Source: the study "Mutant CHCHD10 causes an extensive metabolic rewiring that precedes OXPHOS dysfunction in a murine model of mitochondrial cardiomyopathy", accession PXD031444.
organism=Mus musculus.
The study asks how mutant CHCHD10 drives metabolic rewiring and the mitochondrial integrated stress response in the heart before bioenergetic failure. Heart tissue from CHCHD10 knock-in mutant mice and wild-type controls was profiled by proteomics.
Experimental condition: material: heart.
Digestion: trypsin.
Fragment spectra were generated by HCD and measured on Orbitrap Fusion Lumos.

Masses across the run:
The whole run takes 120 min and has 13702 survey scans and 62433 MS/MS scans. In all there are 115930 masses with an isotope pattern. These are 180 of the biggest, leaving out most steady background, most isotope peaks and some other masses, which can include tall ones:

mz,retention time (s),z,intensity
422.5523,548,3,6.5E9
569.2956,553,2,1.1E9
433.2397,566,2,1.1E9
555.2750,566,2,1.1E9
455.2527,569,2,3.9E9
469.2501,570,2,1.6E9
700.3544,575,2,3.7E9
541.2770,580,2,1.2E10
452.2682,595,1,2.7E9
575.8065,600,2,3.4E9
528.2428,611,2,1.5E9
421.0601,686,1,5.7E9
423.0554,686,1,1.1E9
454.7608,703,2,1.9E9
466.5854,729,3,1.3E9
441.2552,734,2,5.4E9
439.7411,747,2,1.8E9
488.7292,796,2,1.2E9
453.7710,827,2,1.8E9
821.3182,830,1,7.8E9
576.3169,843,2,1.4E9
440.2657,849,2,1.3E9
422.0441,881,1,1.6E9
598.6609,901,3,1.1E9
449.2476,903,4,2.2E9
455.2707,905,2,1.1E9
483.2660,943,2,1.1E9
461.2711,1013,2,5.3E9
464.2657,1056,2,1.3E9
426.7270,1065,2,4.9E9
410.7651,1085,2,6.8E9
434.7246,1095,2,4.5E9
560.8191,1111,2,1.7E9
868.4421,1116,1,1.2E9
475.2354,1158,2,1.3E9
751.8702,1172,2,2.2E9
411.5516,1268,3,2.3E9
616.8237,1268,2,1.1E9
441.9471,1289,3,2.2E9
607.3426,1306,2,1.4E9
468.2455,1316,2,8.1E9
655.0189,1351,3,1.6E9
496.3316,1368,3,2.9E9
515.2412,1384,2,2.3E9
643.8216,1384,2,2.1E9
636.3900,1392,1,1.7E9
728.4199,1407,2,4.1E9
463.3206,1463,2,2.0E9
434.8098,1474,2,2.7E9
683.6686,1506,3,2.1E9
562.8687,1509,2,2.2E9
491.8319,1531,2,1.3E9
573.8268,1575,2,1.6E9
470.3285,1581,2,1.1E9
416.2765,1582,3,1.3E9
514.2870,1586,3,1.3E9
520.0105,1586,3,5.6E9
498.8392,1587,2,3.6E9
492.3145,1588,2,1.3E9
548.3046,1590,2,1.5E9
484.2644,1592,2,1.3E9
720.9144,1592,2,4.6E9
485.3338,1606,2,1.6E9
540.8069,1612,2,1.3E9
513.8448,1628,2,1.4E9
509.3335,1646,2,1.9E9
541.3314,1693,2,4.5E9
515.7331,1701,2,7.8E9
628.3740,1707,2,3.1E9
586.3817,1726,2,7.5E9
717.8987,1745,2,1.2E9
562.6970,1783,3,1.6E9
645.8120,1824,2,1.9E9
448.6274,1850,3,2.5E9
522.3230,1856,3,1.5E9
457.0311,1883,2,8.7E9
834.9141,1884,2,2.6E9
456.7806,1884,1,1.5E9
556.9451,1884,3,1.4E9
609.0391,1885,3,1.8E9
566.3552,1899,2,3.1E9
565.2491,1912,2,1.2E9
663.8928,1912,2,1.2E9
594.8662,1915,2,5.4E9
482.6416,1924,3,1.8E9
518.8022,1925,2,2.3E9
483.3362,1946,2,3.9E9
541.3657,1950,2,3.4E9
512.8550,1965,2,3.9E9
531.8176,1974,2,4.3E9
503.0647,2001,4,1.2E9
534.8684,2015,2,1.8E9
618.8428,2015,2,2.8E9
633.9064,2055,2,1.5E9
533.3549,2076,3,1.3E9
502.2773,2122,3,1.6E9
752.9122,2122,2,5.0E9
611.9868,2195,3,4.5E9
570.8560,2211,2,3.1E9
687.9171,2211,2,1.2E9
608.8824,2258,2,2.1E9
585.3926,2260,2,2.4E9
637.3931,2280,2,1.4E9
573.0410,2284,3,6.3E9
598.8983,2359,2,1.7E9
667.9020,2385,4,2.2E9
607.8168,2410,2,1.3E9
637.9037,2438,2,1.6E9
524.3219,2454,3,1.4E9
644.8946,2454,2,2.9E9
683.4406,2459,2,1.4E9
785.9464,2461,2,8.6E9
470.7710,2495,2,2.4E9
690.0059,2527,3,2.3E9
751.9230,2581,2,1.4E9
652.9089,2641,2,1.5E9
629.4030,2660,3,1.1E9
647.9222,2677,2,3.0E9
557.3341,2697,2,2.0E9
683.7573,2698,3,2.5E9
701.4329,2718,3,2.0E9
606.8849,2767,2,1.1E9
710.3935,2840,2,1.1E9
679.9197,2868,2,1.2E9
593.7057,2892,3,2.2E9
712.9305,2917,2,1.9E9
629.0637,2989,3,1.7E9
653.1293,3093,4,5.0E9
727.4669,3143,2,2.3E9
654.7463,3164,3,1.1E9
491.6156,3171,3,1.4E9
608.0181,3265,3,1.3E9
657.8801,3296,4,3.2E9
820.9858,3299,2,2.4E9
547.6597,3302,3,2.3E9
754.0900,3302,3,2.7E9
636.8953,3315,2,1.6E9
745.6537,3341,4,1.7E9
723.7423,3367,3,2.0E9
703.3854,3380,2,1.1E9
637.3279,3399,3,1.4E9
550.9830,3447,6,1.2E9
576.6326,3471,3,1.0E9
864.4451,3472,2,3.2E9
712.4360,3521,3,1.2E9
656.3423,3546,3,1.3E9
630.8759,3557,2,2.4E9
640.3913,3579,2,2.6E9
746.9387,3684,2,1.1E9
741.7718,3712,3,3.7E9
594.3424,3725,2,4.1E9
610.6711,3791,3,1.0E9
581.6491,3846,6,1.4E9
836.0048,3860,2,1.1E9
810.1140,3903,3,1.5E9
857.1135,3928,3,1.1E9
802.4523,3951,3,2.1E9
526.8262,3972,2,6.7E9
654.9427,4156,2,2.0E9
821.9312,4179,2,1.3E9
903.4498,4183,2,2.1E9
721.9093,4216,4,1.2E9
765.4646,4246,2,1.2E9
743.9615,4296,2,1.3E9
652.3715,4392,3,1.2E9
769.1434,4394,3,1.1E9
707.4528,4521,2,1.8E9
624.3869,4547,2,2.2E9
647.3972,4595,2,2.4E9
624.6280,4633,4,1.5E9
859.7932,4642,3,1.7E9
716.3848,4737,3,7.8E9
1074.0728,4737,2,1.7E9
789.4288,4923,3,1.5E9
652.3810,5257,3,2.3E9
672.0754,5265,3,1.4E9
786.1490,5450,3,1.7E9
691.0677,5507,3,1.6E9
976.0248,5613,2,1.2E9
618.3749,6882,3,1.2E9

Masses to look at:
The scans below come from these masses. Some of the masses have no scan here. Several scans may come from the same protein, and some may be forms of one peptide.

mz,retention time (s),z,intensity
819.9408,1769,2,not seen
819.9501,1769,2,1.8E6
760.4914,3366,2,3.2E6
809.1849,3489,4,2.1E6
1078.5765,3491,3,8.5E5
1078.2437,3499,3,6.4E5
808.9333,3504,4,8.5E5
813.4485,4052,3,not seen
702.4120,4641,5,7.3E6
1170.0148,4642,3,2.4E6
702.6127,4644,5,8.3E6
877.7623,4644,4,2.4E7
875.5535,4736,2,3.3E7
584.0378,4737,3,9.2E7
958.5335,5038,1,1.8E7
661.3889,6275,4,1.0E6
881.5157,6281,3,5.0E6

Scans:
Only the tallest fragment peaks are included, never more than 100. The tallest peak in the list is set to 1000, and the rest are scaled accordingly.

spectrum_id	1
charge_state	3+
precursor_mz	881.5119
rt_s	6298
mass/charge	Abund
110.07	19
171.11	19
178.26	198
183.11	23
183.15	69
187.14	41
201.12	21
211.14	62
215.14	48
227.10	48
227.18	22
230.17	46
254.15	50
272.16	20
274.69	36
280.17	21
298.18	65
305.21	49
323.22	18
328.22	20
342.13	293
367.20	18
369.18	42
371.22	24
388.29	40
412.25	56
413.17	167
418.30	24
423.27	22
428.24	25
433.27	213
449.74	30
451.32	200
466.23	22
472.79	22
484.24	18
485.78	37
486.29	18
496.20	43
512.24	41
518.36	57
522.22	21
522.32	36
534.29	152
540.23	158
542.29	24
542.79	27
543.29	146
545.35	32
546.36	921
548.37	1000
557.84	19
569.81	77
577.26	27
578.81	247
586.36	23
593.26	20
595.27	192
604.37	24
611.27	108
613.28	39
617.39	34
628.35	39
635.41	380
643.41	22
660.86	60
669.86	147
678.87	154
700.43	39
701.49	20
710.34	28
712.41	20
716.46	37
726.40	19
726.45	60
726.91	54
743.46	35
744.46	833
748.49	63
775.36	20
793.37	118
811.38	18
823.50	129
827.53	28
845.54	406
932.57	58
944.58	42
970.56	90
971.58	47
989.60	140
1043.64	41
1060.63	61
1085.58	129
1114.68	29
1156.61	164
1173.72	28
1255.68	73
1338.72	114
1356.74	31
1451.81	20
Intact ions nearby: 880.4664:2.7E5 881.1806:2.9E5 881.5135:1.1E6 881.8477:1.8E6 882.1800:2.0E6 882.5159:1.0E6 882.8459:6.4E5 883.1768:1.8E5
Annotation: y(1) at 451.32 | y(2) at 548.37 | y(2) 2+ at 274.69 | y(3) at 635.41 | y(4) at 748.49 | y(5) at 845.54 | y(5) 2+ at 423.27 | y(6) at 932.57 | y(7) at 989.60 | y(8) at 1060.63 | y(9) at 1173.72 | b(1) at 433.27 | b(2) at 546.36 | b(3) at 643.41 | b(4) at 744.46 | b(6) at 970.56 | b(7) at 1085.58 | b(8) at 1156.61 | b(9) at 1255.68 | b(10) at 1356.74 | y(3)-H2O at 617.39 | y(5)-H2O at 827.53 | y(7)-H2O at 971.58 | b(4)-H2O at 726.45 | b(5)-H2O at 823.50 | b(10)-H2O at 1338.72 | b(11)-H2O at 1451.81 | a(2) at 518.36 | a(4) at 716.46 | internal AV at 171.11 | internal VT-H2O at 183.11 | internal IP-CO at 183.15 | internal TI-CO at 187.14 | internal VT at 201.12 | internal IP at 211.14 | internal TI at 215.14 | internal PE at 227.10 | internal IL at 227.18 | internal AVT-H2O at 254.15 | internal AVT at 272.16 | internal SPL-H2O at 280.17 | internal SPL at 298.18 | internal TIL at 328.22 | internal PED at 342.13 | internal PEDA at 413.17 | internal PEDAV at 512.24 | internal PTPED at 540.23 | internal PTPEDA at 611.27 | internal PEDAVT at 613.28 | cleaved tag at 305.21
Ranking:
* (tmtpro)-QIPTPEDAVTILAGSPLSPK(tmtpro) (99%)
Protein: Nascent polypeptide-associated complex subunit alpha, muscle-specific form (Naca, P70670)

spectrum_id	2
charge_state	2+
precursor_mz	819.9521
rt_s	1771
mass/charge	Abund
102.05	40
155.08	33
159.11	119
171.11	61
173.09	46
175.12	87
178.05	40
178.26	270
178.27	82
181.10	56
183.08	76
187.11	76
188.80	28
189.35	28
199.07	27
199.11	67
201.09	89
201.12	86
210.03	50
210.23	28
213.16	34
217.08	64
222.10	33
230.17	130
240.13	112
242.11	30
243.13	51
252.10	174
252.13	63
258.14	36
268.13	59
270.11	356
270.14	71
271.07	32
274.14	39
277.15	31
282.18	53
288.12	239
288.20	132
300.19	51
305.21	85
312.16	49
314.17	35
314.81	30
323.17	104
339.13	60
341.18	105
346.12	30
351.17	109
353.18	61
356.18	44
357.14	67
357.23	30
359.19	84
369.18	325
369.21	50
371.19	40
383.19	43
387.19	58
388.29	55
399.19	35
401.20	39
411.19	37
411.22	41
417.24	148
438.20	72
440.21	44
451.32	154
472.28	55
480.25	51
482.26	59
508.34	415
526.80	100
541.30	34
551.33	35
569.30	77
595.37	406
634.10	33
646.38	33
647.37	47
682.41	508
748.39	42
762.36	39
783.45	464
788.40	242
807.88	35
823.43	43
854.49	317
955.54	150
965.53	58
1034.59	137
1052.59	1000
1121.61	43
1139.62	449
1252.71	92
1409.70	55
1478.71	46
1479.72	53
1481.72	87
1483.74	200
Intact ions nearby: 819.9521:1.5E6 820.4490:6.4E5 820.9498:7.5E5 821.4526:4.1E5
Annotation: y(1) at 451.32 | y(2) at 508.34 | y(3) at 595.37 | y(4) at 682.41 | y(5) at 783.45 | y(6) at 854.49 | y(7) at 955.54 | y(8) at 1052.59 | y(8) 2+ at 526.80 | y(9) at 1139.62 | y(10) at 1252.71 | b(2) at 201.09 | b(3) at 288.12 | b(4) at 387.19 | y(8)-H2O at 1034.59 | y(9)-H2O at 1121.61 | b(2)-H2O at 183.08 | b(3)-H2O at 270.11 | b(4)-H2O at 369.18 | b(5)-H2O at 482.26 | b(6)-H2O at 569.30 | a(1) at 102.05 | a(2) at 173.09 | a(4) at 359.19 | internal SV-CO at 159.11 | internal PT-CO at 171.11 | internal PT-H2O at 181.10 | internal SV at 187.11 | internal PT at 199.11 | internal LS at 201.12 | internal VL at 213.16 | internal ASV-H2O at 240.13 | internal PTA-H2O at 252.13 | internal ASV at 258.14 | internal PTA at 270.14 | internal TAT at 274.14 | internal SVL-H2O at 282.18 | internal SVL at 300.19 | internal PTAT at 371.19 | cleaved tag at 305.21
Ranking:
* EASVLSPTATSSGK(tmtpro) (99%)
Protein: Nascent polypeptide-associated complex subunit alpha, muscle-specific form (Naca, P70670)

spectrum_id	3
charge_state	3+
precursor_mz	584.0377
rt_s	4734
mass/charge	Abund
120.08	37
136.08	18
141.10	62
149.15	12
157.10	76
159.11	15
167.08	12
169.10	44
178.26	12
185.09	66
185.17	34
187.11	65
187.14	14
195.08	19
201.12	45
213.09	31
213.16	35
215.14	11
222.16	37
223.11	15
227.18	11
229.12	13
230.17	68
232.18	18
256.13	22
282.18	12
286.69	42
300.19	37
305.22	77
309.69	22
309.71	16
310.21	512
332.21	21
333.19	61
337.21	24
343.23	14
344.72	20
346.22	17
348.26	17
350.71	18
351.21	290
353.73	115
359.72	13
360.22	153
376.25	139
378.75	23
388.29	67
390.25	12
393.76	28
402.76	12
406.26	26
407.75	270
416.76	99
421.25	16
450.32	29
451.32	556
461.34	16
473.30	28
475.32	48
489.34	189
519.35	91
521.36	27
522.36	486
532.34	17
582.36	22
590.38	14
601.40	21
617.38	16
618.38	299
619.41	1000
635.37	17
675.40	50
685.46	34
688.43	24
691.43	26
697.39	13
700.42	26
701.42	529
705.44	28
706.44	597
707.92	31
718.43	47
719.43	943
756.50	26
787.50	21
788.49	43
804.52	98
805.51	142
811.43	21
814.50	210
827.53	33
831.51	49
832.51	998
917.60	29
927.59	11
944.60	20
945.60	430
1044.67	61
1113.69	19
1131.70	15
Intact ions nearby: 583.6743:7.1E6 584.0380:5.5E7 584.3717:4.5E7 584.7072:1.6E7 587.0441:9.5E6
Annotation: y(1) at 451.32 | y(2) at 522.36 | y(3) at 619.41 | y(3) 2+ at 310.21 | y(4) at 706.44 | y(4) 2+ at 353.73 | y(5) at 805.51 | b(1) at 376.25 | b(2) at 489.34 | b(3) at 618.38 | b(4) at 719.43 | b(5) at 832.51 | b(6) at 945.60 | b(7) at 1044.67 | b(8) at 1131.70 | y(3)-H2O at 601.40 | y(4)-H2O at 688.43 | y(4)-H2O 2+ at 344.72 | y(5)-H2O at 787.50 | y(5)-NH3 at 788.49 | b(4)-H2O at 701.42 | b(5)-H2O at 814.50 | b(6)-H2O at 927.59 | b(8)-H2O at 1113.69 | a(1) at 348.26 | a(2) at 461.34 | a(3) at 590.38 | a(4) at 691.43 | a(5) at 804.52 | a(6) at 917.60 | internal PA-CO at 141.10 | internal SP-CO at 157.10 | internal VS-CO at 159.11 | internal SP-H2O at 167.08 | internal PA at 169.10 | internal SP at 185.09 | internal LV-CO at 185.17 | internal VS at 187.11 | internal TL-CO at 187.14 | internal LV at 213.16 | internal TL at 215.14 | internal LL at 227.18 | internal SPA at 256.13 | internal LVS-H2O at 282.18 | internal LVS at 300.19 | cleaved tag at 305.22
Ranking:
* (tmtpro)-AIETLLVSPAK(tmtpro) (99%)
Protein: Nascent polypeptide-associated complex subunit alpha, muscle-specific form (Naca, P70670)

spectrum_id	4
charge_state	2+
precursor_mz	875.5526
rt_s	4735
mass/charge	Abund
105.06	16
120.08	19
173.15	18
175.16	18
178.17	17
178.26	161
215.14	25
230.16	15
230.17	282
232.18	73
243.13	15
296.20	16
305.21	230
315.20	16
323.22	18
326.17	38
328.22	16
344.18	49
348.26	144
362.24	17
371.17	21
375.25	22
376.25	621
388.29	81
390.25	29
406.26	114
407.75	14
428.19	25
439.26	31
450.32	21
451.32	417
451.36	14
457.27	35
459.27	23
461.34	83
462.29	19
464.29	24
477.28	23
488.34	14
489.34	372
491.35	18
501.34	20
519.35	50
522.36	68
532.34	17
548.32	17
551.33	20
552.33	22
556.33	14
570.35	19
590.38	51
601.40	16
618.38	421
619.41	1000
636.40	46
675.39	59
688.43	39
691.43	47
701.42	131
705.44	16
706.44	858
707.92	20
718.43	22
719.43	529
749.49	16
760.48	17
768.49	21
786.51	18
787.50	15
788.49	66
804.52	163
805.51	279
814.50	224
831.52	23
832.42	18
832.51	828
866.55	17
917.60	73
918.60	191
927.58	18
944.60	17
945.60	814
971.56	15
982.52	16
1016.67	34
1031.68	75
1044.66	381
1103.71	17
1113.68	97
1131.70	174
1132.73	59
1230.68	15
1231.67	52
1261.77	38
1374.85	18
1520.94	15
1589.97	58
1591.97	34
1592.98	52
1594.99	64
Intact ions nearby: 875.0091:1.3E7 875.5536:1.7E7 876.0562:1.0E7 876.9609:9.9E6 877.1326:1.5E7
Same neutral mass as scan 3, in a different charge state and at about the same time. Recurring here: that scan's b(6), b(7), b(8), y(1), y(2), y(3), y(4) and y(5).
Annotation: y(1) at 451.32 | y(2) at 522.36 | y(3) at 619.41 | y(4) at 706.44 | y(5) at 805.51 | y(6) at 918.60 | y(7) at 1031.68 | y(8) at 1132.73 | y(9) at 1261.77 | y(10) at 1374.85 | b(1) at 376.25 | b(2) at 489.34 | b(3) at 618.38 | b(4) at 719.43 | b(5) at 832.51 | b(6) at 945.60 | b(7) at 1044.66 | b(8) at 1131.70 | y(3)-H2O at 601.40 | y(4)-H2O at 688.43 | y(5)-H2O at 787.50 | y(5)-NH3 at 788.49 | b(4)-H2O at 701.42 | b(5)-H2O at 814.50 | b(6)-H2O at 927.58 | b(8)-H2O at 1113.68 | a(1) at 348.26 | a(2) at 461.34 | a(3) at 590.38 | a(4) at 691.43 | a(5) at 804.52 | a(6) at 917.60 | a(7) at 1016.67 | a(8) at 1103.71 | parent-H2O 2+ at 866.55 | internal TL at 215.14 | internal IE at 243.13 | internal IET-H2O at 326.17 | internal TLL at 328.22 | internal IET at 344.18 | internal IETL at 457.27 | cleaved tag at 305.21
Ranking:
* (tmtpro)-AIETLLVSPAK(tmtpro) (99%)
Protein: Nascent polypeptide-associated complex subunit alpha, muscle-specific form (Naca, P70670)

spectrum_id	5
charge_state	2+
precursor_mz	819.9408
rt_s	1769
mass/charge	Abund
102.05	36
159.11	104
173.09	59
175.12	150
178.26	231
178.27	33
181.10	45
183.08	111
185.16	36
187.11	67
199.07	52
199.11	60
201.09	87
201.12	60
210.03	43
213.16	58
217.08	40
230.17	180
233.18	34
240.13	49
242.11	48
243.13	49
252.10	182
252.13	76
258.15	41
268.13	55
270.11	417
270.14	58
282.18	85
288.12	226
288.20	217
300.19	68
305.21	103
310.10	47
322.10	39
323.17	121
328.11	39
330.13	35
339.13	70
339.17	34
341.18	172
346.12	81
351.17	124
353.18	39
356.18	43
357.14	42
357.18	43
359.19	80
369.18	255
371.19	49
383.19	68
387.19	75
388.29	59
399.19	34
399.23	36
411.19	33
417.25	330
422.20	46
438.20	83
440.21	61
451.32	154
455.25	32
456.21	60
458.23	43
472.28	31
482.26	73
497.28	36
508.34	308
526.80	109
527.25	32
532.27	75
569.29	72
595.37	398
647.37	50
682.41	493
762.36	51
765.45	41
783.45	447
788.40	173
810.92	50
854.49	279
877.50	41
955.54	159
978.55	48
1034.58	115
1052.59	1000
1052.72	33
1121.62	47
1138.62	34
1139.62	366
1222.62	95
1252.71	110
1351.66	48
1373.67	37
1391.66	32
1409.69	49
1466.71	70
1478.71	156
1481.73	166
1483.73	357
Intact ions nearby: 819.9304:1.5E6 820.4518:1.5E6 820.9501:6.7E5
Same precursor as scan 2 and at about the same time. Shared peaks include that scan's y(4), y(5), y(6), y(7), y(8), y(8) 2+, y(9) and y(10).
Annotation: y(1) at 451.32 | y(2) at 508.34 | y(3) at 595.37 | y(4) at 682.41 | y(5) at 783.45 | y(6) at 854.49 | y(7) at 955.54 | y(8) at 1052.59 | y(8) 2+ at 526.80 | y(9) at 1139.62 | y(10) at 1252.71 | b(2) at 201.09 | b(3) at 288.12 | b(4) at 387.19 | y(5)-H2O at 765.45 | y(8)-H2O at 1034.58 | y(9)-H2O at 1121.62 | b(2)-H2O at 183.08 | b(3)-H2O at 270.11 | b(4)-H2O at 369.18 | b(5)-H2O at 482.26 | b(6)-H2O at 569.29 | a(1) at 102.05 | a(2) at 173.09 | a(4) at 359.19 | internal SV-CO at 159.11 | internal PT-H2O at 181.10 | internal VL-CO at 185.16 | internal SV at 187.11 | internal PT at 199.11 | internal LS at 201.12 | internal VL at 213.16 | internal ASV-H2O at 240.13 | internal PTA-H2O at 252.13 | internal ASV at 258.15 | internal PTA at 270.14 | internal SVL-H2O at 282.18 | internal SVL at 300.19 | internal SPTA at 357.18 | internal PTAT at 371.19 | internal PTATS at 458.23 | cleaved tag at 305.21
Ranking:
* EASVLSPTATSSGK(tmtpro) (90%)
Protein: Nascent polypeptide-associated complex subunit alpha, muscle-specific form (Naca, P70670)

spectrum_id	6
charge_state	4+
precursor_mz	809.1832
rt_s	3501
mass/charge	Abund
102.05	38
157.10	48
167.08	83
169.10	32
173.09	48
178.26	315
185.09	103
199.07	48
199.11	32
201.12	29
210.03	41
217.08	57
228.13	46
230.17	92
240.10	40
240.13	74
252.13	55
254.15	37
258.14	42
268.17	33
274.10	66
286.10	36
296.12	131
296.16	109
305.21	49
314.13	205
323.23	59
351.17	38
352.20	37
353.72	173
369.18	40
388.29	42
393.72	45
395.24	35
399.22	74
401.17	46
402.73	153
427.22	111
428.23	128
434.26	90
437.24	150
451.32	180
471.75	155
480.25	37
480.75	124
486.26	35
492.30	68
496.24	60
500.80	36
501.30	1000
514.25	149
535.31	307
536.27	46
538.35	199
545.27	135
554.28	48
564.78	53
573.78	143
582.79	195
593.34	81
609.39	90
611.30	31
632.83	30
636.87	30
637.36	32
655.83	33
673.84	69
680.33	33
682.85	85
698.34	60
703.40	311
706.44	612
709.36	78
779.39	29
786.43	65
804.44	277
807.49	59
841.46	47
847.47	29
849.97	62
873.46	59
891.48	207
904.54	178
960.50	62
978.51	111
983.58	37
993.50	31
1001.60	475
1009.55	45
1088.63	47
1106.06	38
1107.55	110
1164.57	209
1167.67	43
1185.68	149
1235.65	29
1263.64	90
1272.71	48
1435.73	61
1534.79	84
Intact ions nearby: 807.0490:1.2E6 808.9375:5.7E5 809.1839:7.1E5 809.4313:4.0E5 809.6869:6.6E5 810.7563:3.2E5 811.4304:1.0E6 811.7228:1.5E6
Annotation: y(1) at 451.32 | y(2) at 538.35 | y(3) at 609.39 | y(4) at 706.44 | y(4) 2+ at 353.72 | y(5) at 807.49 | y(6) at 904.54 | y(7) at 1001.60 | y(7) 2+ at 501.30 | y(8) at 1088.63 | y(9) at 1185.68 | y(9) 2+ at 593.34 | y(10) at 1272.71 | y(10) 2+ at 636.87 | y(14) 2+ at 849.97 | b(1) at 434.26 | b(2) at 535.31 | b(4) at 703.40 | b(5) at 804.44 | b(6) at 891.48 | b(7) at 978.51 | b(8) at 1107.55 | b(9) at 1164.57 | b(10) at 1263.64 | b(12) at 1435.73 | b(13) at 1534.79 | y(5)-H2O 2+ at 395.24 | y(7)-H2O at 983.58 | y(7)-H2O 2+ at 492.30 | y(9)-H2O at 1167.67 | b(5)-H2O at 786.43 | b(6)-H2O at 873.46 | b(7)-H2O at 960.50 | a(10) at 1235.65 | internal GV at 157.10 | internal PS-H2O at 167.08 | internal PA at 169.10 | internal AT at 173.09 | internal PS at 185.09 | internal SE-H2O at 199.07 | internal TP at 199.11 | internal VT at 201.12 | internal SE at 217.08 | internal GVT-H2O at 240.13 | internal GVT at 258.14 | internal AVP at 268.17 | internal SEG at 274.10 | internal PSE-H2O at 296.12 | internal PPT at 296.16 | internal PSE at 314.13 | internal SPSP at 369.18 | internal PSEI at 427.22 | internal PSPPT at 480.25 | internal PSEIS at 514.25 | internal PSEISP at 611.30 | immonium E at 102.05 | cleaved tag at 305.21
Ranking:
* (tmtpro)-ETPATSSEGVTAVPSEISPSPPTPASK(tmtpro) at M+1 (99%)
Protein: Nascent polypeptide-associated complex subunit alpha, muscle-specific form (Naca, P70670)

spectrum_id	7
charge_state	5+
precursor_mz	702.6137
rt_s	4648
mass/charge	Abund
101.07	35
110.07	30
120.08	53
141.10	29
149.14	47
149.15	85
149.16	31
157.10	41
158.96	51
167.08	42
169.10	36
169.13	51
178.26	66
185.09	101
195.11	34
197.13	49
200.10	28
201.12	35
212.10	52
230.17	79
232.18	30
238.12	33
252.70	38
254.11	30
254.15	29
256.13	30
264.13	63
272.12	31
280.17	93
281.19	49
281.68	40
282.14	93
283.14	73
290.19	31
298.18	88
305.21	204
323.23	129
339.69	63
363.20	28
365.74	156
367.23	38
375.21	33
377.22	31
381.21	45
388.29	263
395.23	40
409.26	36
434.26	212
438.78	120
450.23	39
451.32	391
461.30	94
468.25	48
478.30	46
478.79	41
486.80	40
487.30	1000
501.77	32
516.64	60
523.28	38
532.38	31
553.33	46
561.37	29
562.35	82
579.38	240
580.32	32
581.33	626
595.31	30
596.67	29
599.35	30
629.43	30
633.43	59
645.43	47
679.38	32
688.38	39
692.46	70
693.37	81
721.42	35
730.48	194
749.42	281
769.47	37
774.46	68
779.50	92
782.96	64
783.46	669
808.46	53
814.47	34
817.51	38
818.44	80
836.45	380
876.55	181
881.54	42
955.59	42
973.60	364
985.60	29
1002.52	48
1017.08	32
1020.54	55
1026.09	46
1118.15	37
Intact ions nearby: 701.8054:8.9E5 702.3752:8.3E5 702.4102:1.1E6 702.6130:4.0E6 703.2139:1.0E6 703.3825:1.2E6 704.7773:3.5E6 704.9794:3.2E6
Annotation: y(1) at 451.32 | y(2) at 579.38 | y(2) 2+ at 290.19 | y(3) at 692.46 | y(4) at 779.50 | y(5) at 876.55 | y(5) 2+ at 438.78 | y(6) at 973.60 | y(6) 2+ at 487.30 | b(1) at 434.26 | b(2) at 581.33 | b(4) at 749.42 | b(5) at 836.45 | b(7) at 1020.54 | b(9) 2+ at 783.46 | b(14) 2+ at 1026.09 | b(16) 2+ at 1118.15 | y(2)-H2O at 561.37 | y(2)-NH3 at 562.35 | y(2)-NH3 2+ at 281.68 | y(6)-H2O at 955.59 | y(6)-H2O 2+ at 478.30 | y(6)-NH3 2+ at 478.79 | y(13)-H2O 2+ at 814.47 | b(5)-H2O at 818.44 | b(7)-H2O at 1002.52 | b(9)-H2O 2+ at 774.46 | b(14)-H2O 2+ at 1017.08 | a(2) at 553.33 | a(4) at 721.42 | a(5) at 808.46 | internal PA-CO at 141.10 | internal SP-CO at 157.10 | internal SP-H2O at 167.08 | internal PA at 169.10 | internal PV-CO at 169.13 | internal SP at 185.09 | internal PP at 195.11 | internal PV at 197.13 | internal AQ at 200.10 | internal SI at 201.12 | internal PAS-H2O at 238.12 | internal SPS-H2O at 254.11 | internal PAS at 256.13 | internal PPS-H2O at 264.13 | internal SPS at 272.12 | internal PSI-H2O at 280.17 | internal PPS at 282.14 | internal PSI at 298.18 | internal PPSL at 395.23 | internal PPSLQ at 523.28 | internal K(tmtpro)PV at 629.43 | internal SIK(tmtpro) at 633.43 | internal PSIK(tmtpro) at 730.48 | immonium Q at 101.07 | immonium F at 120.08 | cleaved tag at 305.21
Ranking:
* (tmtpro)-EFPASPSIK(tmtpro)PVTTSLAQTAPPSLQK(tmtpro) at M+1 (99%)
Protein: Nascent polypeptide-associated complex subunit alpha, muscle-specific form (Naca, P70670)

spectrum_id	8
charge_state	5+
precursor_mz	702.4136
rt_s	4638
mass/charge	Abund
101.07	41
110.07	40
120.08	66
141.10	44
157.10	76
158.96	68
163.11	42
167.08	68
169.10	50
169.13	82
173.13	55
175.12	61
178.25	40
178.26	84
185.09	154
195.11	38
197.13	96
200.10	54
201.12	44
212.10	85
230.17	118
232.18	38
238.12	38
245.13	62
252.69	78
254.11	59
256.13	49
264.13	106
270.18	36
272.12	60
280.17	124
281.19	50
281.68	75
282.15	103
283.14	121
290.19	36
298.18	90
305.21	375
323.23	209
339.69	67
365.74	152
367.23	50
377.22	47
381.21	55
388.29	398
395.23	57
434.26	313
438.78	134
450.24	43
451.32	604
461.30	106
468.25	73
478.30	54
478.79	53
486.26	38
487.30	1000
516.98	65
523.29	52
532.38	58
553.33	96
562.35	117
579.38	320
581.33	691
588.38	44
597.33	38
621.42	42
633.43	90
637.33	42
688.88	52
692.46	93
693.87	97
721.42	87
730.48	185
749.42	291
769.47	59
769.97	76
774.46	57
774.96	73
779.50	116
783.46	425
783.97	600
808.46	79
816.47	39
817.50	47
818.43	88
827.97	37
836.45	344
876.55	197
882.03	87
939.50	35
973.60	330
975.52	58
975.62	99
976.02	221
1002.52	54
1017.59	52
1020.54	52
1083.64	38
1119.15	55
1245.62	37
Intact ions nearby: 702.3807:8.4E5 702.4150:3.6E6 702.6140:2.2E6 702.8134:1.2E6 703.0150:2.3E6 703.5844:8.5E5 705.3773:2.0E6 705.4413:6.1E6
Annotation: y(1) at 451.32 | y(2) at 579.38 | y(2) 2+ at 290.19 | y(3) at 692.46 | y(4) at 779.50 | y(5) at 876.55 | y(5) 2+ at 438.78 | y(6) at 973.60 | y(6) 2+ at 487.30 | b(1) at 434.26 | b(2) at 581.33 | b(4) at 749.42 | b(5) at 836.45 | b(7) at 1020.54 | b(9) 2+ at 783.46 | y(2)-NH3 at 562.35 | y(2)-NH3 2+ at 281.68 | y(6)-H2O 2+ at 478.30 | y(6)-NH3 2+ at 478.79 | b(5)-H2O at 818.43 | b(7)-H2O at 1002.52 | b(9)-H2O 2+ at 774.46 | a(2) at 553.33 | a(4) at 721.42 | a(5) at 808.46 | internal PA-CO at 141.10 | internal SP-CO at 157.10 | internal SP-H2O at 167.08 | internal PA at 169.10 | internal PV-CO at 169.13 | internal SI-CO at 173.13 | internal SP at 185.09 | internal PP at 195.11 | internal PV at 197.13 | internal AQ at 200.10 | internal SI at 201.12 | internal PAS-H2O at 238.12 | internal SPS-H2O at 254.11 | internal PAS at 256.13 | internal PPS-H2O at 264.13 | internal SPS at 272.12 | internal PSI-H2O at 280.17 | internal PPS at 282.15 | internal PSI at 298.18 | internal PPSL at 395.23 | internal PVTTS at 486.26 | internal PPSLQ at 523.29 | internal SIK(tmtpro) at 633.43 | internal PSIK(tmtpro) at 730.48 | immonium Q at 101.07 | immonium F at 120.08 | cleaved tag at 305.21 | b(9)-H2O 2+ isotope at 774.96 | b(9) 2+ isotope at 783.97
Ranking:
* (tmtpro)-EFPASPSIK(tmtpro)PVTTSLAQTAPPSLQK(tmtpro) (99%)
Protein: Nascent polypeptide-associated complex subunit alpha, muscle-specific form (Naca, P70670)

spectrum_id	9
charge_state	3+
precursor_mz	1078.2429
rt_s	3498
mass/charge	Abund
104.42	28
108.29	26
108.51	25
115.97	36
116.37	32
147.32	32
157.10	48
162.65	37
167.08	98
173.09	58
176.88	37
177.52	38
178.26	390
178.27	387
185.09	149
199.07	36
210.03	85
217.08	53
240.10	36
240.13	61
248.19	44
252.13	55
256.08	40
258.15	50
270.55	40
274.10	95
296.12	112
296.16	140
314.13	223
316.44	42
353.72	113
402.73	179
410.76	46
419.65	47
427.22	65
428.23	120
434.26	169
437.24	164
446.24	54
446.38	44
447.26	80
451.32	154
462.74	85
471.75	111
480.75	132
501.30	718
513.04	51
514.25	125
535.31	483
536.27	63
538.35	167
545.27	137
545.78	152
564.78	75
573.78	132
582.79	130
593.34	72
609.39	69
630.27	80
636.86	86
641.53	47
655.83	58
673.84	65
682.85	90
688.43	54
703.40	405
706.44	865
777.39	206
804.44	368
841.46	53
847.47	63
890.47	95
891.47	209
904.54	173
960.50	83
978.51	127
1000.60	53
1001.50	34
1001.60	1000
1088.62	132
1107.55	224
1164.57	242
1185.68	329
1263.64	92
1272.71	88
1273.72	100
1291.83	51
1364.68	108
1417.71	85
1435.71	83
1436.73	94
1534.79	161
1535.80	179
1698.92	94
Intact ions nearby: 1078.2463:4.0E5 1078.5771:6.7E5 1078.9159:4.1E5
Annotation: y(1) at 451.32 | y(2) at 538.35 | y(3) at 609.39 | y(4) at 706.44 | y(4) 2+ at 353.72 | y(6) at 904.54 | y(7) at 1001.60 | y(7) 2+ at 501.30 | y(8) at 1088.62 | y(9) at 1185.68 | y(9) 2+ at 593.34 | y(10) at 1272.71 | y(10) 2+ at 636.86 | y(14) at 1698.92 | b(1) at 434.26 | b(2) at 535.31 | b(4) at 703.40 | b(5) at 804.44 | b(6) at 891.47 | b(7) at 978.51 | b(8) at 1107.55 | b(9) at 1164.57 | b(10) at 1263.64 | b(11) at 1364.68 | b(13) at 1534.79 | y(4)-H2O at 688.43 | y(14)-NH3 2+ at 841.46 | b(7)-H2O at 960.50 | b(12)-H2O at 1417.71 | internal GV at 157.10 | internal PS-H2O at 167.08 | internal AT at 173.09 | internal PS at 185.09 | internal SE-H2O at 199.07 | internal SE at 217.08 | internal GVT-H2O at 240.13 | internal GVT at 258.15 | internal SEG at 274.10 | internal PSE-H2O at 296.12 | internal PPT at 296.16 | internal PSE at 314.13 | internal PSEI at 427.22 | internal PSEIS at 514.25 | y(10) isotope at 1273.72 | b(13) isotope at 1535.80
Ranking:
* (tmtpro)-ETPATSSEGVTAVPSEISPSPPTPASK(tmtpro) (99%)
Protein: Nascent polypeptide-associated complex subunit alpha, muscle-specific form (Naca, P70670)

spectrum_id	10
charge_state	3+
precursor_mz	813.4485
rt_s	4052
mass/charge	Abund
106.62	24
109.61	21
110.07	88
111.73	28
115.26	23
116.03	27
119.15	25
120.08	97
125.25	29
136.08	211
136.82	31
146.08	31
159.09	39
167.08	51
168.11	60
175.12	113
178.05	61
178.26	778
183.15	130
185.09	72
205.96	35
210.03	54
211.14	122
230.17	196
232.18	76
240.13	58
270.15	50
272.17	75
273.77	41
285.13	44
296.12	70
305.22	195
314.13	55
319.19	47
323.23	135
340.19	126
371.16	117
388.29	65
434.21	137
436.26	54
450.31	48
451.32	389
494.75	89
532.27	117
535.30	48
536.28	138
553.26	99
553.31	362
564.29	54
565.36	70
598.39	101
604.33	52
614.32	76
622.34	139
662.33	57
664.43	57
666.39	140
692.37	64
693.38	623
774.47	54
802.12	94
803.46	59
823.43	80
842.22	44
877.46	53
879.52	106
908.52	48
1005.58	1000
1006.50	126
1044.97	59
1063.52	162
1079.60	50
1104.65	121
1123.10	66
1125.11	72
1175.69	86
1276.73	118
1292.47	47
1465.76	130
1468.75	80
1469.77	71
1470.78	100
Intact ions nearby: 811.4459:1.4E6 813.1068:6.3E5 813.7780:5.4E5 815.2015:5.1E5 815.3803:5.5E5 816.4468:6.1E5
Annotation: y(1) at 175.12 | y(2) at 272.17 | y(5) at 553.31 | y(6) at 666.39 | y(8) at 908.52 | y(9) at 1005.58 | y(10) at 1104.65 | y(11) at 1175.69 | y(12) at 1276.73 | b(2) at 535.30 | b(3) at 622.34 | b(4) at 693.38 | b(6) at 877.46 | b(7) at 1006.50 | b(8) at 1063.52 | y(5)-NH3 at 536.28 | b(3)-H2O at 604.33 | internal PSE-H2O at 296.12 | internal PSE at 314.13 | internal PLE at 340.19 | internal PSEG at 371.16 | cleaved tag at 305.22
Ranking:
* (tmtpro)-ETSAPSEGVTAVPLEIPPSPR (90%)
Protein: Nascent polypeptide-associated complex subunit alpha, muscle-specific form (Naca, P70670)

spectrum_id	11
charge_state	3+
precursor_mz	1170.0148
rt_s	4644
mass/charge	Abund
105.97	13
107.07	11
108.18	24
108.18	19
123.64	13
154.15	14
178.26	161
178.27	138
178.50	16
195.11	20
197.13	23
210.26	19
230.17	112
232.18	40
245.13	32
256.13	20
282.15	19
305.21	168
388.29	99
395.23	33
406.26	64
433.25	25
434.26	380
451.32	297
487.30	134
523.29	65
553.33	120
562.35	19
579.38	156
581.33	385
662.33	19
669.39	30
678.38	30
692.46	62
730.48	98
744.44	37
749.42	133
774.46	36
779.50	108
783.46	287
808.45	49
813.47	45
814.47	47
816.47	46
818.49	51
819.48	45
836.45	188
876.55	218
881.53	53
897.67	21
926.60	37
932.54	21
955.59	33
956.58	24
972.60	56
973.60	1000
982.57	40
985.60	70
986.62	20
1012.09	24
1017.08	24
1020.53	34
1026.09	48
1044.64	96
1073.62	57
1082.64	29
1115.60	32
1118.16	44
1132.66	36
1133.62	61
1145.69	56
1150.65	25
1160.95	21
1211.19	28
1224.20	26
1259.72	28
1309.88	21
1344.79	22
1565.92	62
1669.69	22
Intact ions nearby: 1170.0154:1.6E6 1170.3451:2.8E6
The same neutral mass as scan 8, in a different charge state and at about the same time. Shared peaks include that scan's b(9) 2+, y(1), y(2), y(3), y(4), y(5), y(6) and y(6) 2+.
Annotation: y(1) at 451.32 | y(2) at 579.38 | y(3) at 692.46 | y(4) at 779.50 | y(5) at 876.55 | y(6) at 973.60 | y(6) 2+ at 487.30 | y(7) at 1044.64 | y(8) at 1145.69 | y(10) at 1344.79 | b(1) at 434.26 | b(2) at 581.33 | b(3) at 678.38 | b(4) at 749.42 | b(5) at 836.45 | b(7) at 1020.53 | b(8) at 1133.62 | b(9) at 1565.92 | b(9) 2+ at 783.46 | b(11) 2+ at 881.53 | b(13) 2+ at 982.57 | b(14) 2+ at 1026.09 | b(15) 2+ at 1082.64 | b(16) 2+ at 1118.16 | y(2)-NH3 at 562.35 | y(6)-H2O at 955.59 | y(6)-NH3 at 956.58 | y(13)-H2O 2+ at 814.47 | b(8)-H2O at 1115.60 | b(9)-H2O 2+ at 774.46 | b(14)-H2O 2+ at 1017.08 | b(15)-H2O 2+ at 1073.62 | b(19)-NH3 2+ at 1259.72 | a(1) at 406.26 | a(2) at 553.33 | a(5) at 808.45 | internal PP at 195.11 | internal PV at 197.13 | internal PAS at 256.13 | internal PPS at 282.15 | internal PPSL at 395.23 | internal PPSLQ at 523.29 | internal PSIK(tmtpro) at 730.48 | internal PSIK(tmtpro)PV at 926.60 | cleaved tag at 305.21
Ranking:
* (tmtpro)-EFPASPSIK(tmtpro)PVTTSLAQTAPPSLQK(tmtpro) (99%)
Protein: Nascent polypeptide-associated complex subunit alpha, muscle-specific form (Naca, P70670)

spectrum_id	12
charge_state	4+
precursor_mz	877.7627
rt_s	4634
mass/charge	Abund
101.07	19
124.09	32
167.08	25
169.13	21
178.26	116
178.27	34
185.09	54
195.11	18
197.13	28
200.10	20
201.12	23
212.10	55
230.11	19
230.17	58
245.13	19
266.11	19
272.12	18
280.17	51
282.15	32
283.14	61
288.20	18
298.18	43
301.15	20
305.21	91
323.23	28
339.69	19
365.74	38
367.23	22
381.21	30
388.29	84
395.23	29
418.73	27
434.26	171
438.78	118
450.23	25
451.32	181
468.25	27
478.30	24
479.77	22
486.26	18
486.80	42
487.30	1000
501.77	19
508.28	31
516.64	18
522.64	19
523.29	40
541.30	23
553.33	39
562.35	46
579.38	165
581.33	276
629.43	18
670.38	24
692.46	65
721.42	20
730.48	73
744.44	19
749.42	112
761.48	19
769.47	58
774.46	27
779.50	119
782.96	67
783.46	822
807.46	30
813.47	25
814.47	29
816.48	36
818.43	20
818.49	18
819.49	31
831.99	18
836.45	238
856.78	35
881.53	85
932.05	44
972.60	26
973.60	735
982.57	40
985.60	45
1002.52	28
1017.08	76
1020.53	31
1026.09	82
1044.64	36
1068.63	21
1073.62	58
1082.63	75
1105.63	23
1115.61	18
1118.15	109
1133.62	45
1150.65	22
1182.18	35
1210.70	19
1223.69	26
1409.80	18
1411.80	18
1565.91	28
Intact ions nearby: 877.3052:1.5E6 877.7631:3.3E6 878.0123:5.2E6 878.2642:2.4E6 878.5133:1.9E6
The same neutral mass as scan 11, at another charge and at about the same time. The peaks in common include scan 11's b(16) 2+, y(1), y(2), y(3), y(4), y(6), y(6) 2+ and y(7).
Annotation: y(1) at 451.32 | y(2) at 579.38 | y(3) at 692.46 | y(4) at 779.50 | y(5) 2+ at 438.78 | y(6) at 973.60 | y(6) 2+ at 487.30 | y(7) at 1044.64 | b(1) at 434.26 | b(2) at 581.33 | b(4) at 749.42 | b(5) at 836.45 | b(7) at 1020.53 | b(8) at 1133.62 | b(9) at 1565.91 | b(9) 2+ at 783.46 | b(10) 2+ at 831.99 | b(11) 2+ at 881.53 | b(12) 2+ at 932.05 | b(13) 2+ at 982.57 | b(14) 2+ at 1026.09 | b(15) 2+ at 1082.63 | b(16) 2+ at 1118.15 | b(17) 2+ at 1182.18 | y(2)-NH3 at 562.35 | y(4)-H2O at 761.48 | y(6)-H2O 2+ at 478.30 | y(13)-H2O 2+ at 814.47 | b(5)-H2O at 818.43 | b(7)-H2O at 1002.52 | b(8)-H2O at 1115.61 | b(9)-H2O 2+ at 774.46 | b(14)-H2O 2+ at 1017.08 | b(15)-H2O 2+ at 1073.62 | b(18)-H2O 2+ at 1223.69 | a(2) at 553.33 | a(4) at 721.42 | a(8) at 1105.63 | internal SP-H2O at 167.08 | internal PV-CO at 169.13 | internal SP at 185.09 | internal PP at 195.11 | internal PV at 197.13 | internal AQ at 200.10 | internal SI at 201.12 | internal QT-H2O at 212.10 | internal QT at 230.11 | internal SPS at 272.12 | internal PSI-H2O at 280.17 | internal PPS at 282.15 | internal AQT-H2O at 283.14 | internal PSI at 298.18 | internal AQT at 301.15 | internal PPSL at 395.23 | internal PVTTS at 486.26 | internal PPSLQ at 523.29 | internal K(tmtpro)PV at 629.43 | internal PSIK(tmtpro) at 730.48 | immonium Q at 101.07 | cleaved tag at 305.21
Ranking:
* (tmtpro)-EFPASPSIK(tmtpro)PVTTSLAQTAPPSLQK(tmtpro) (99%)
Protein: Nascent polypeptide-associated complex subunit alpha, muscle-specific form (Naca, P70670)

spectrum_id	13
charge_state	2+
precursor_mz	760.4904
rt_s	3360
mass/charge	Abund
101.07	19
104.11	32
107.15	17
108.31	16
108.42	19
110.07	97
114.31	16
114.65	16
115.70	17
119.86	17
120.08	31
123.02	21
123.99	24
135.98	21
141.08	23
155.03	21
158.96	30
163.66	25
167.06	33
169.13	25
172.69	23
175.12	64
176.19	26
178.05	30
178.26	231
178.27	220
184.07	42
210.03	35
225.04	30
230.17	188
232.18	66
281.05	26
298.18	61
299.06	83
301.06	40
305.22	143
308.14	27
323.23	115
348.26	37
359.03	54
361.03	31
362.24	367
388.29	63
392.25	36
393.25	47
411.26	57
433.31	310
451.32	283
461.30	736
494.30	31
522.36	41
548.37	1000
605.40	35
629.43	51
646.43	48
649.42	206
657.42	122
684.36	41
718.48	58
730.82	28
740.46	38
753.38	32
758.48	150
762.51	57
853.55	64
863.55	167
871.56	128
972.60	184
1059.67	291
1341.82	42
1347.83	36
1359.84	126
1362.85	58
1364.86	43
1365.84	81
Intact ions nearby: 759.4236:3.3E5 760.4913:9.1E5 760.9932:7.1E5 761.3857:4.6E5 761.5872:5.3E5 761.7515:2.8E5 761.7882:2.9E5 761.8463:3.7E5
Annotation: y(1) at 451.32 | y(2) at 548.37 | y(3) at 649.42 | y(4) at 762.51 | y(5) at 863.55 | y(7) at 1059.67 | b(1) at 362.24 | b(2) at 461.30 | b(4) at 657.42 | b(5) at 758.48 | b(6) at 871.56 | b(7) at 972.60 | b(5)-H2O at 740.46 | b(6)-H2O at 853.55 | a(2) at 433.31 | a(4) at 629.43 | internal PVT at 298.18 | internal PVTL at 411.26 | cleaved tag at 305.22
Ranking:
* (tmtpro)-GVPVTLTPK(tmtpro) (99%)
Protein: Nascent polypeptide-associated complex subunit alpha, muscle-specific form (Naca, P70670)

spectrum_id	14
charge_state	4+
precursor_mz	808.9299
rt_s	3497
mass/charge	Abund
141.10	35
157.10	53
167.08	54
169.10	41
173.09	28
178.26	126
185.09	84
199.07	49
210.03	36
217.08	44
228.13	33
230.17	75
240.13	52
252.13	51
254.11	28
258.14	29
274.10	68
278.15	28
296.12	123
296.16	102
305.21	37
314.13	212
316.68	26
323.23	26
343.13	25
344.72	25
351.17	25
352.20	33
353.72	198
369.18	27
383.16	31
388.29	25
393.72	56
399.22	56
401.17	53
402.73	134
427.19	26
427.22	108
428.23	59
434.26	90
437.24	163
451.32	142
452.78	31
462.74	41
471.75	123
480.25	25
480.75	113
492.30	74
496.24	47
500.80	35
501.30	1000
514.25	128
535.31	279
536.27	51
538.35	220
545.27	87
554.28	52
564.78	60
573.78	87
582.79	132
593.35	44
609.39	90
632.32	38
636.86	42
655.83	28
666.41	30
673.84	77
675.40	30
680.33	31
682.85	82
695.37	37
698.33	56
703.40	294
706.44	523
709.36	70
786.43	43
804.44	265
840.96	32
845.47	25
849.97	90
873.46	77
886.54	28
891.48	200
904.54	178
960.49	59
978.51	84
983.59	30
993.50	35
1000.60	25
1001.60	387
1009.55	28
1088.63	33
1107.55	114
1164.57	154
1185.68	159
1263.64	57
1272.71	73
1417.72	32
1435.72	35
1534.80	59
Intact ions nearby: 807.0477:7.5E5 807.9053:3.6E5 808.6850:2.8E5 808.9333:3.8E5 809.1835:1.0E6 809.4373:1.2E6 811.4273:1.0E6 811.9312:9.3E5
Same neutral mass as scan 9, in a different charge state and at about the same time. The peaks in common include that scan's y(6), y(7), y(7) 2+, y(8), y(9), y(9) 2+, y(10) and y(10) 2+.
Annotation: y(1) at 451.32 | y(2) at 538.35 | y(3) at 609.39 | y(4) at 706.44 | y(4) 2+ at 353.72 | y(6) at 904.54 | y(6) 2+ at 452.78 | y(7) at 1001.60 | y(7) 2+ at 501.30 | y(8) at 1088.63 | y(9) at 1185.68 | y(9) 2+ at 593.35 | y(10) at 1272.71 | y(10) 2+ at 636.86 | y(14) 2+ at 849.97 | b(1) at 434.26 | b(2) at 535.31 | b(4) at 703.40 | b(5) at 804.44 | b(6) at 891.48 | b(7) at 978.51 | b(8) at 1107.55 | b(9) at 1164.57 | b(10) at 1263.64 | b(12) at 1435.72 | b(13) at 1534.80 | y(4)-H2O 2+ at 344.72 | y(6)-H2O at 886.54 | y(7)-H2O at 983.59 | y(7)-H2O 2+ at 492.30 | y(14)-H2O 2+ at 840.96 | b(5)-H2O at 786.43 | b(6)-H2O at 873.46 | b(7)-H2O at 960.49 | b(12)-H2O at 1417.72 | a(4) at 675.40 | internal PA-CO at 141.10 | internal GV at 157.10 | internal PS-H2O at 167.08 | internal PA at 169.10 | internal AT at 173.09 | internal PS at 185.09 | internal SE-H2O at 199.07 | internal SE at 217.08 | internal GVT-H2O at 240.13 | internal GVT at 258.14 | internal SEG at 274.10 | internal PPT-H2O at 278.15 | internal PSE-H2O at 296.12 | internal PPT at 296.16 | internal PSE at 314.13 | internal SPSP at 369.18 | internal PSEI at 427.22 | internal PSPPT at 480.25 | internal PSEIS at 514.25 | cleaved tag at 305.21
Ranking:
* (tmtpro)-ETPATSSEGVTAVPSEISPSPPTPASK(tmtpro) (90%)
Protein: Nascent polypeptide-associated complex subunit alpha, muscle-specific form (Naca, P70670)

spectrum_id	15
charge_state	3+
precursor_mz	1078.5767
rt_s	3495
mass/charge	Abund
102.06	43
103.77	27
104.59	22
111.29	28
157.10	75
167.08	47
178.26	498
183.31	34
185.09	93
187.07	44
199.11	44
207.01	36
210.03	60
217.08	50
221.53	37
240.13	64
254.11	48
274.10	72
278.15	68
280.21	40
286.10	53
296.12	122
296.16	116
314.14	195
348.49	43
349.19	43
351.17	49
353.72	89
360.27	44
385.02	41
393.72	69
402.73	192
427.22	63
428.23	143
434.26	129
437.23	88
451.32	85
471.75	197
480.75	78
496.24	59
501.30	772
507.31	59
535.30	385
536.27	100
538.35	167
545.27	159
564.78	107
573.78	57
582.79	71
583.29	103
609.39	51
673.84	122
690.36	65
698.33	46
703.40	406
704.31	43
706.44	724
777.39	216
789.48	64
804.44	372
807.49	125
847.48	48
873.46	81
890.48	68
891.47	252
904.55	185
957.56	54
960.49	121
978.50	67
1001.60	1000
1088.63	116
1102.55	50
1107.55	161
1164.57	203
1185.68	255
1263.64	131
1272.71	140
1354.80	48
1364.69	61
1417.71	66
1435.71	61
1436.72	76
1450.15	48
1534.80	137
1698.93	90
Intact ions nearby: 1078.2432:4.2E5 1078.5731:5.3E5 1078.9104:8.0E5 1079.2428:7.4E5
Annotation: y(1) at 451.32 | y(2) at 538.35 | y(3) at 609.39 | y(4) at 706.44 | y(4) 2+ at 353.72 | y(5) at 807.49 | y(6) at 904.55 | y(7) at 1001.60 | y(7) 2+ at 501.30 | y(8) at 1088.63 | y(9) at 1185.68 | y(10) at 1272.71 | y(14) at 1698.93 | b(1) at 434.26 | b(2) at 535.30 | b(4) at 703.40 | b(5) at 804.44 | b(6) at 891.47 | b(7) at 978.50 | b(8) at 1107.55 | b(9) at 1164.57 | b(10) at 1263.64 | b(11) at 1364.69 | b(13) at 1534.80 | y(5)-H2O at 789.48 | b(6)-H2O at 873.46 | b(7)-H2O at 960.49 | b(12)-H2O at 1417.71 | a(2) at 507.31 | internal GV at 157.10 | internal PS-H2O at 167.08 | internal PS at 185.09 | internal EG at 187.07 | internal TP at 199.11 | internal SE at 217.08 | internal SEG at 274.10 | internal PPT-H2O at 278.15 | internal PSE-H2O at 296.12 | internal PPT at 296.16 | internal PSE at 314.14 | internal PSEI at 427.22 | immonium E at 102.06
Ranking:
* (tmtpro)-ETPATSSEGVTAVPSEISPSPPTPASK(tmtpro) at M+1 (99%)
Protein: Nascent polypeptide-associated complex subunit alpha, muscle-specific form (Naca, P70670)

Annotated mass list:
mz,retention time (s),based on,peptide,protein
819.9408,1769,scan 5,EASVLSPTATSSGK(tmtpro),Naca
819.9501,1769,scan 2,EASVLSPTATSSGK(tmtpro),Naca
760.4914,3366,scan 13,(tmtpro)-GVPVTLTPK(tmtpro),Naca
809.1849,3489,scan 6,(tmtpro)-ETPATSSEGVTAVPSEISPSPPTPASK(tmtpro) at M+1,Naca
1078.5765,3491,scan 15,(tmtpro)-ETPATSSEGVTAVPSEISPSPPTPASK(tmtpro) at M+1,Naca
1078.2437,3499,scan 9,(tmtpro)-ETPATSSEGVTAVPSEISPSPPTPASK(tmtpro),Naca
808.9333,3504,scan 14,(tmtpro)-ETPATSSEGVTAVPSEISPSPPTPASK(tmtpro),Naca
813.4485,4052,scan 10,(tmtpro)-ETSAPSEGVTAVPLEIPPSPR,Naca
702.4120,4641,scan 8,(tmtpro)-EFPASPSIK(tmtpro)PVTTSLAQTAPPSLQK(tmtpro),Naca
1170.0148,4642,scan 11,(tmtpro)-EFPASPSIK(tmtpro)PVTTSLAQTAPPSLQK(tmtpro),Naca
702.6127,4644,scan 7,(tmtpro)-EFPASPSIK(tmtpro)PVTTSLAQTAPPSLQK(tmtpro) at M+1,Naca
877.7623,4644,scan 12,(tmtpro)-EFPASPSIK(tmtpro)PVTTSLAQTAPPSLQK(tmtpro),Naca
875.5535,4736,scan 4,(tmtpro)-AIETLLVSPAK(tmtpro),Naca
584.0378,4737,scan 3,(tmtpro)-AIETLLVSPAK(tmtpro),Naca
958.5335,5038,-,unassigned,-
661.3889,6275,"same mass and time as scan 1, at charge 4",(tmtpro)-QIPTPEDAVTILAGSPLSPK(tmtpro),Naca
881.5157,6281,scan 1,(tmtpro)-QIPTPEDAVTILAGSPLSPK(tmtpro),Naca

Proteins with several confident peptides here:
- Scans 1, 2, 3, 4, 5, 6, 7, 8, 9, 10, 11, 12, 13, 14 and 15: 7 peptides of Nascent polypeptide-associated complex subunit alpha, muscle-specific form (Naca, P70670). These scans cover residues 1160-1179, 1238-1273, 1333-1353, 1600-1624, 1739-1752 and 1852-1862 of its 2187 residues.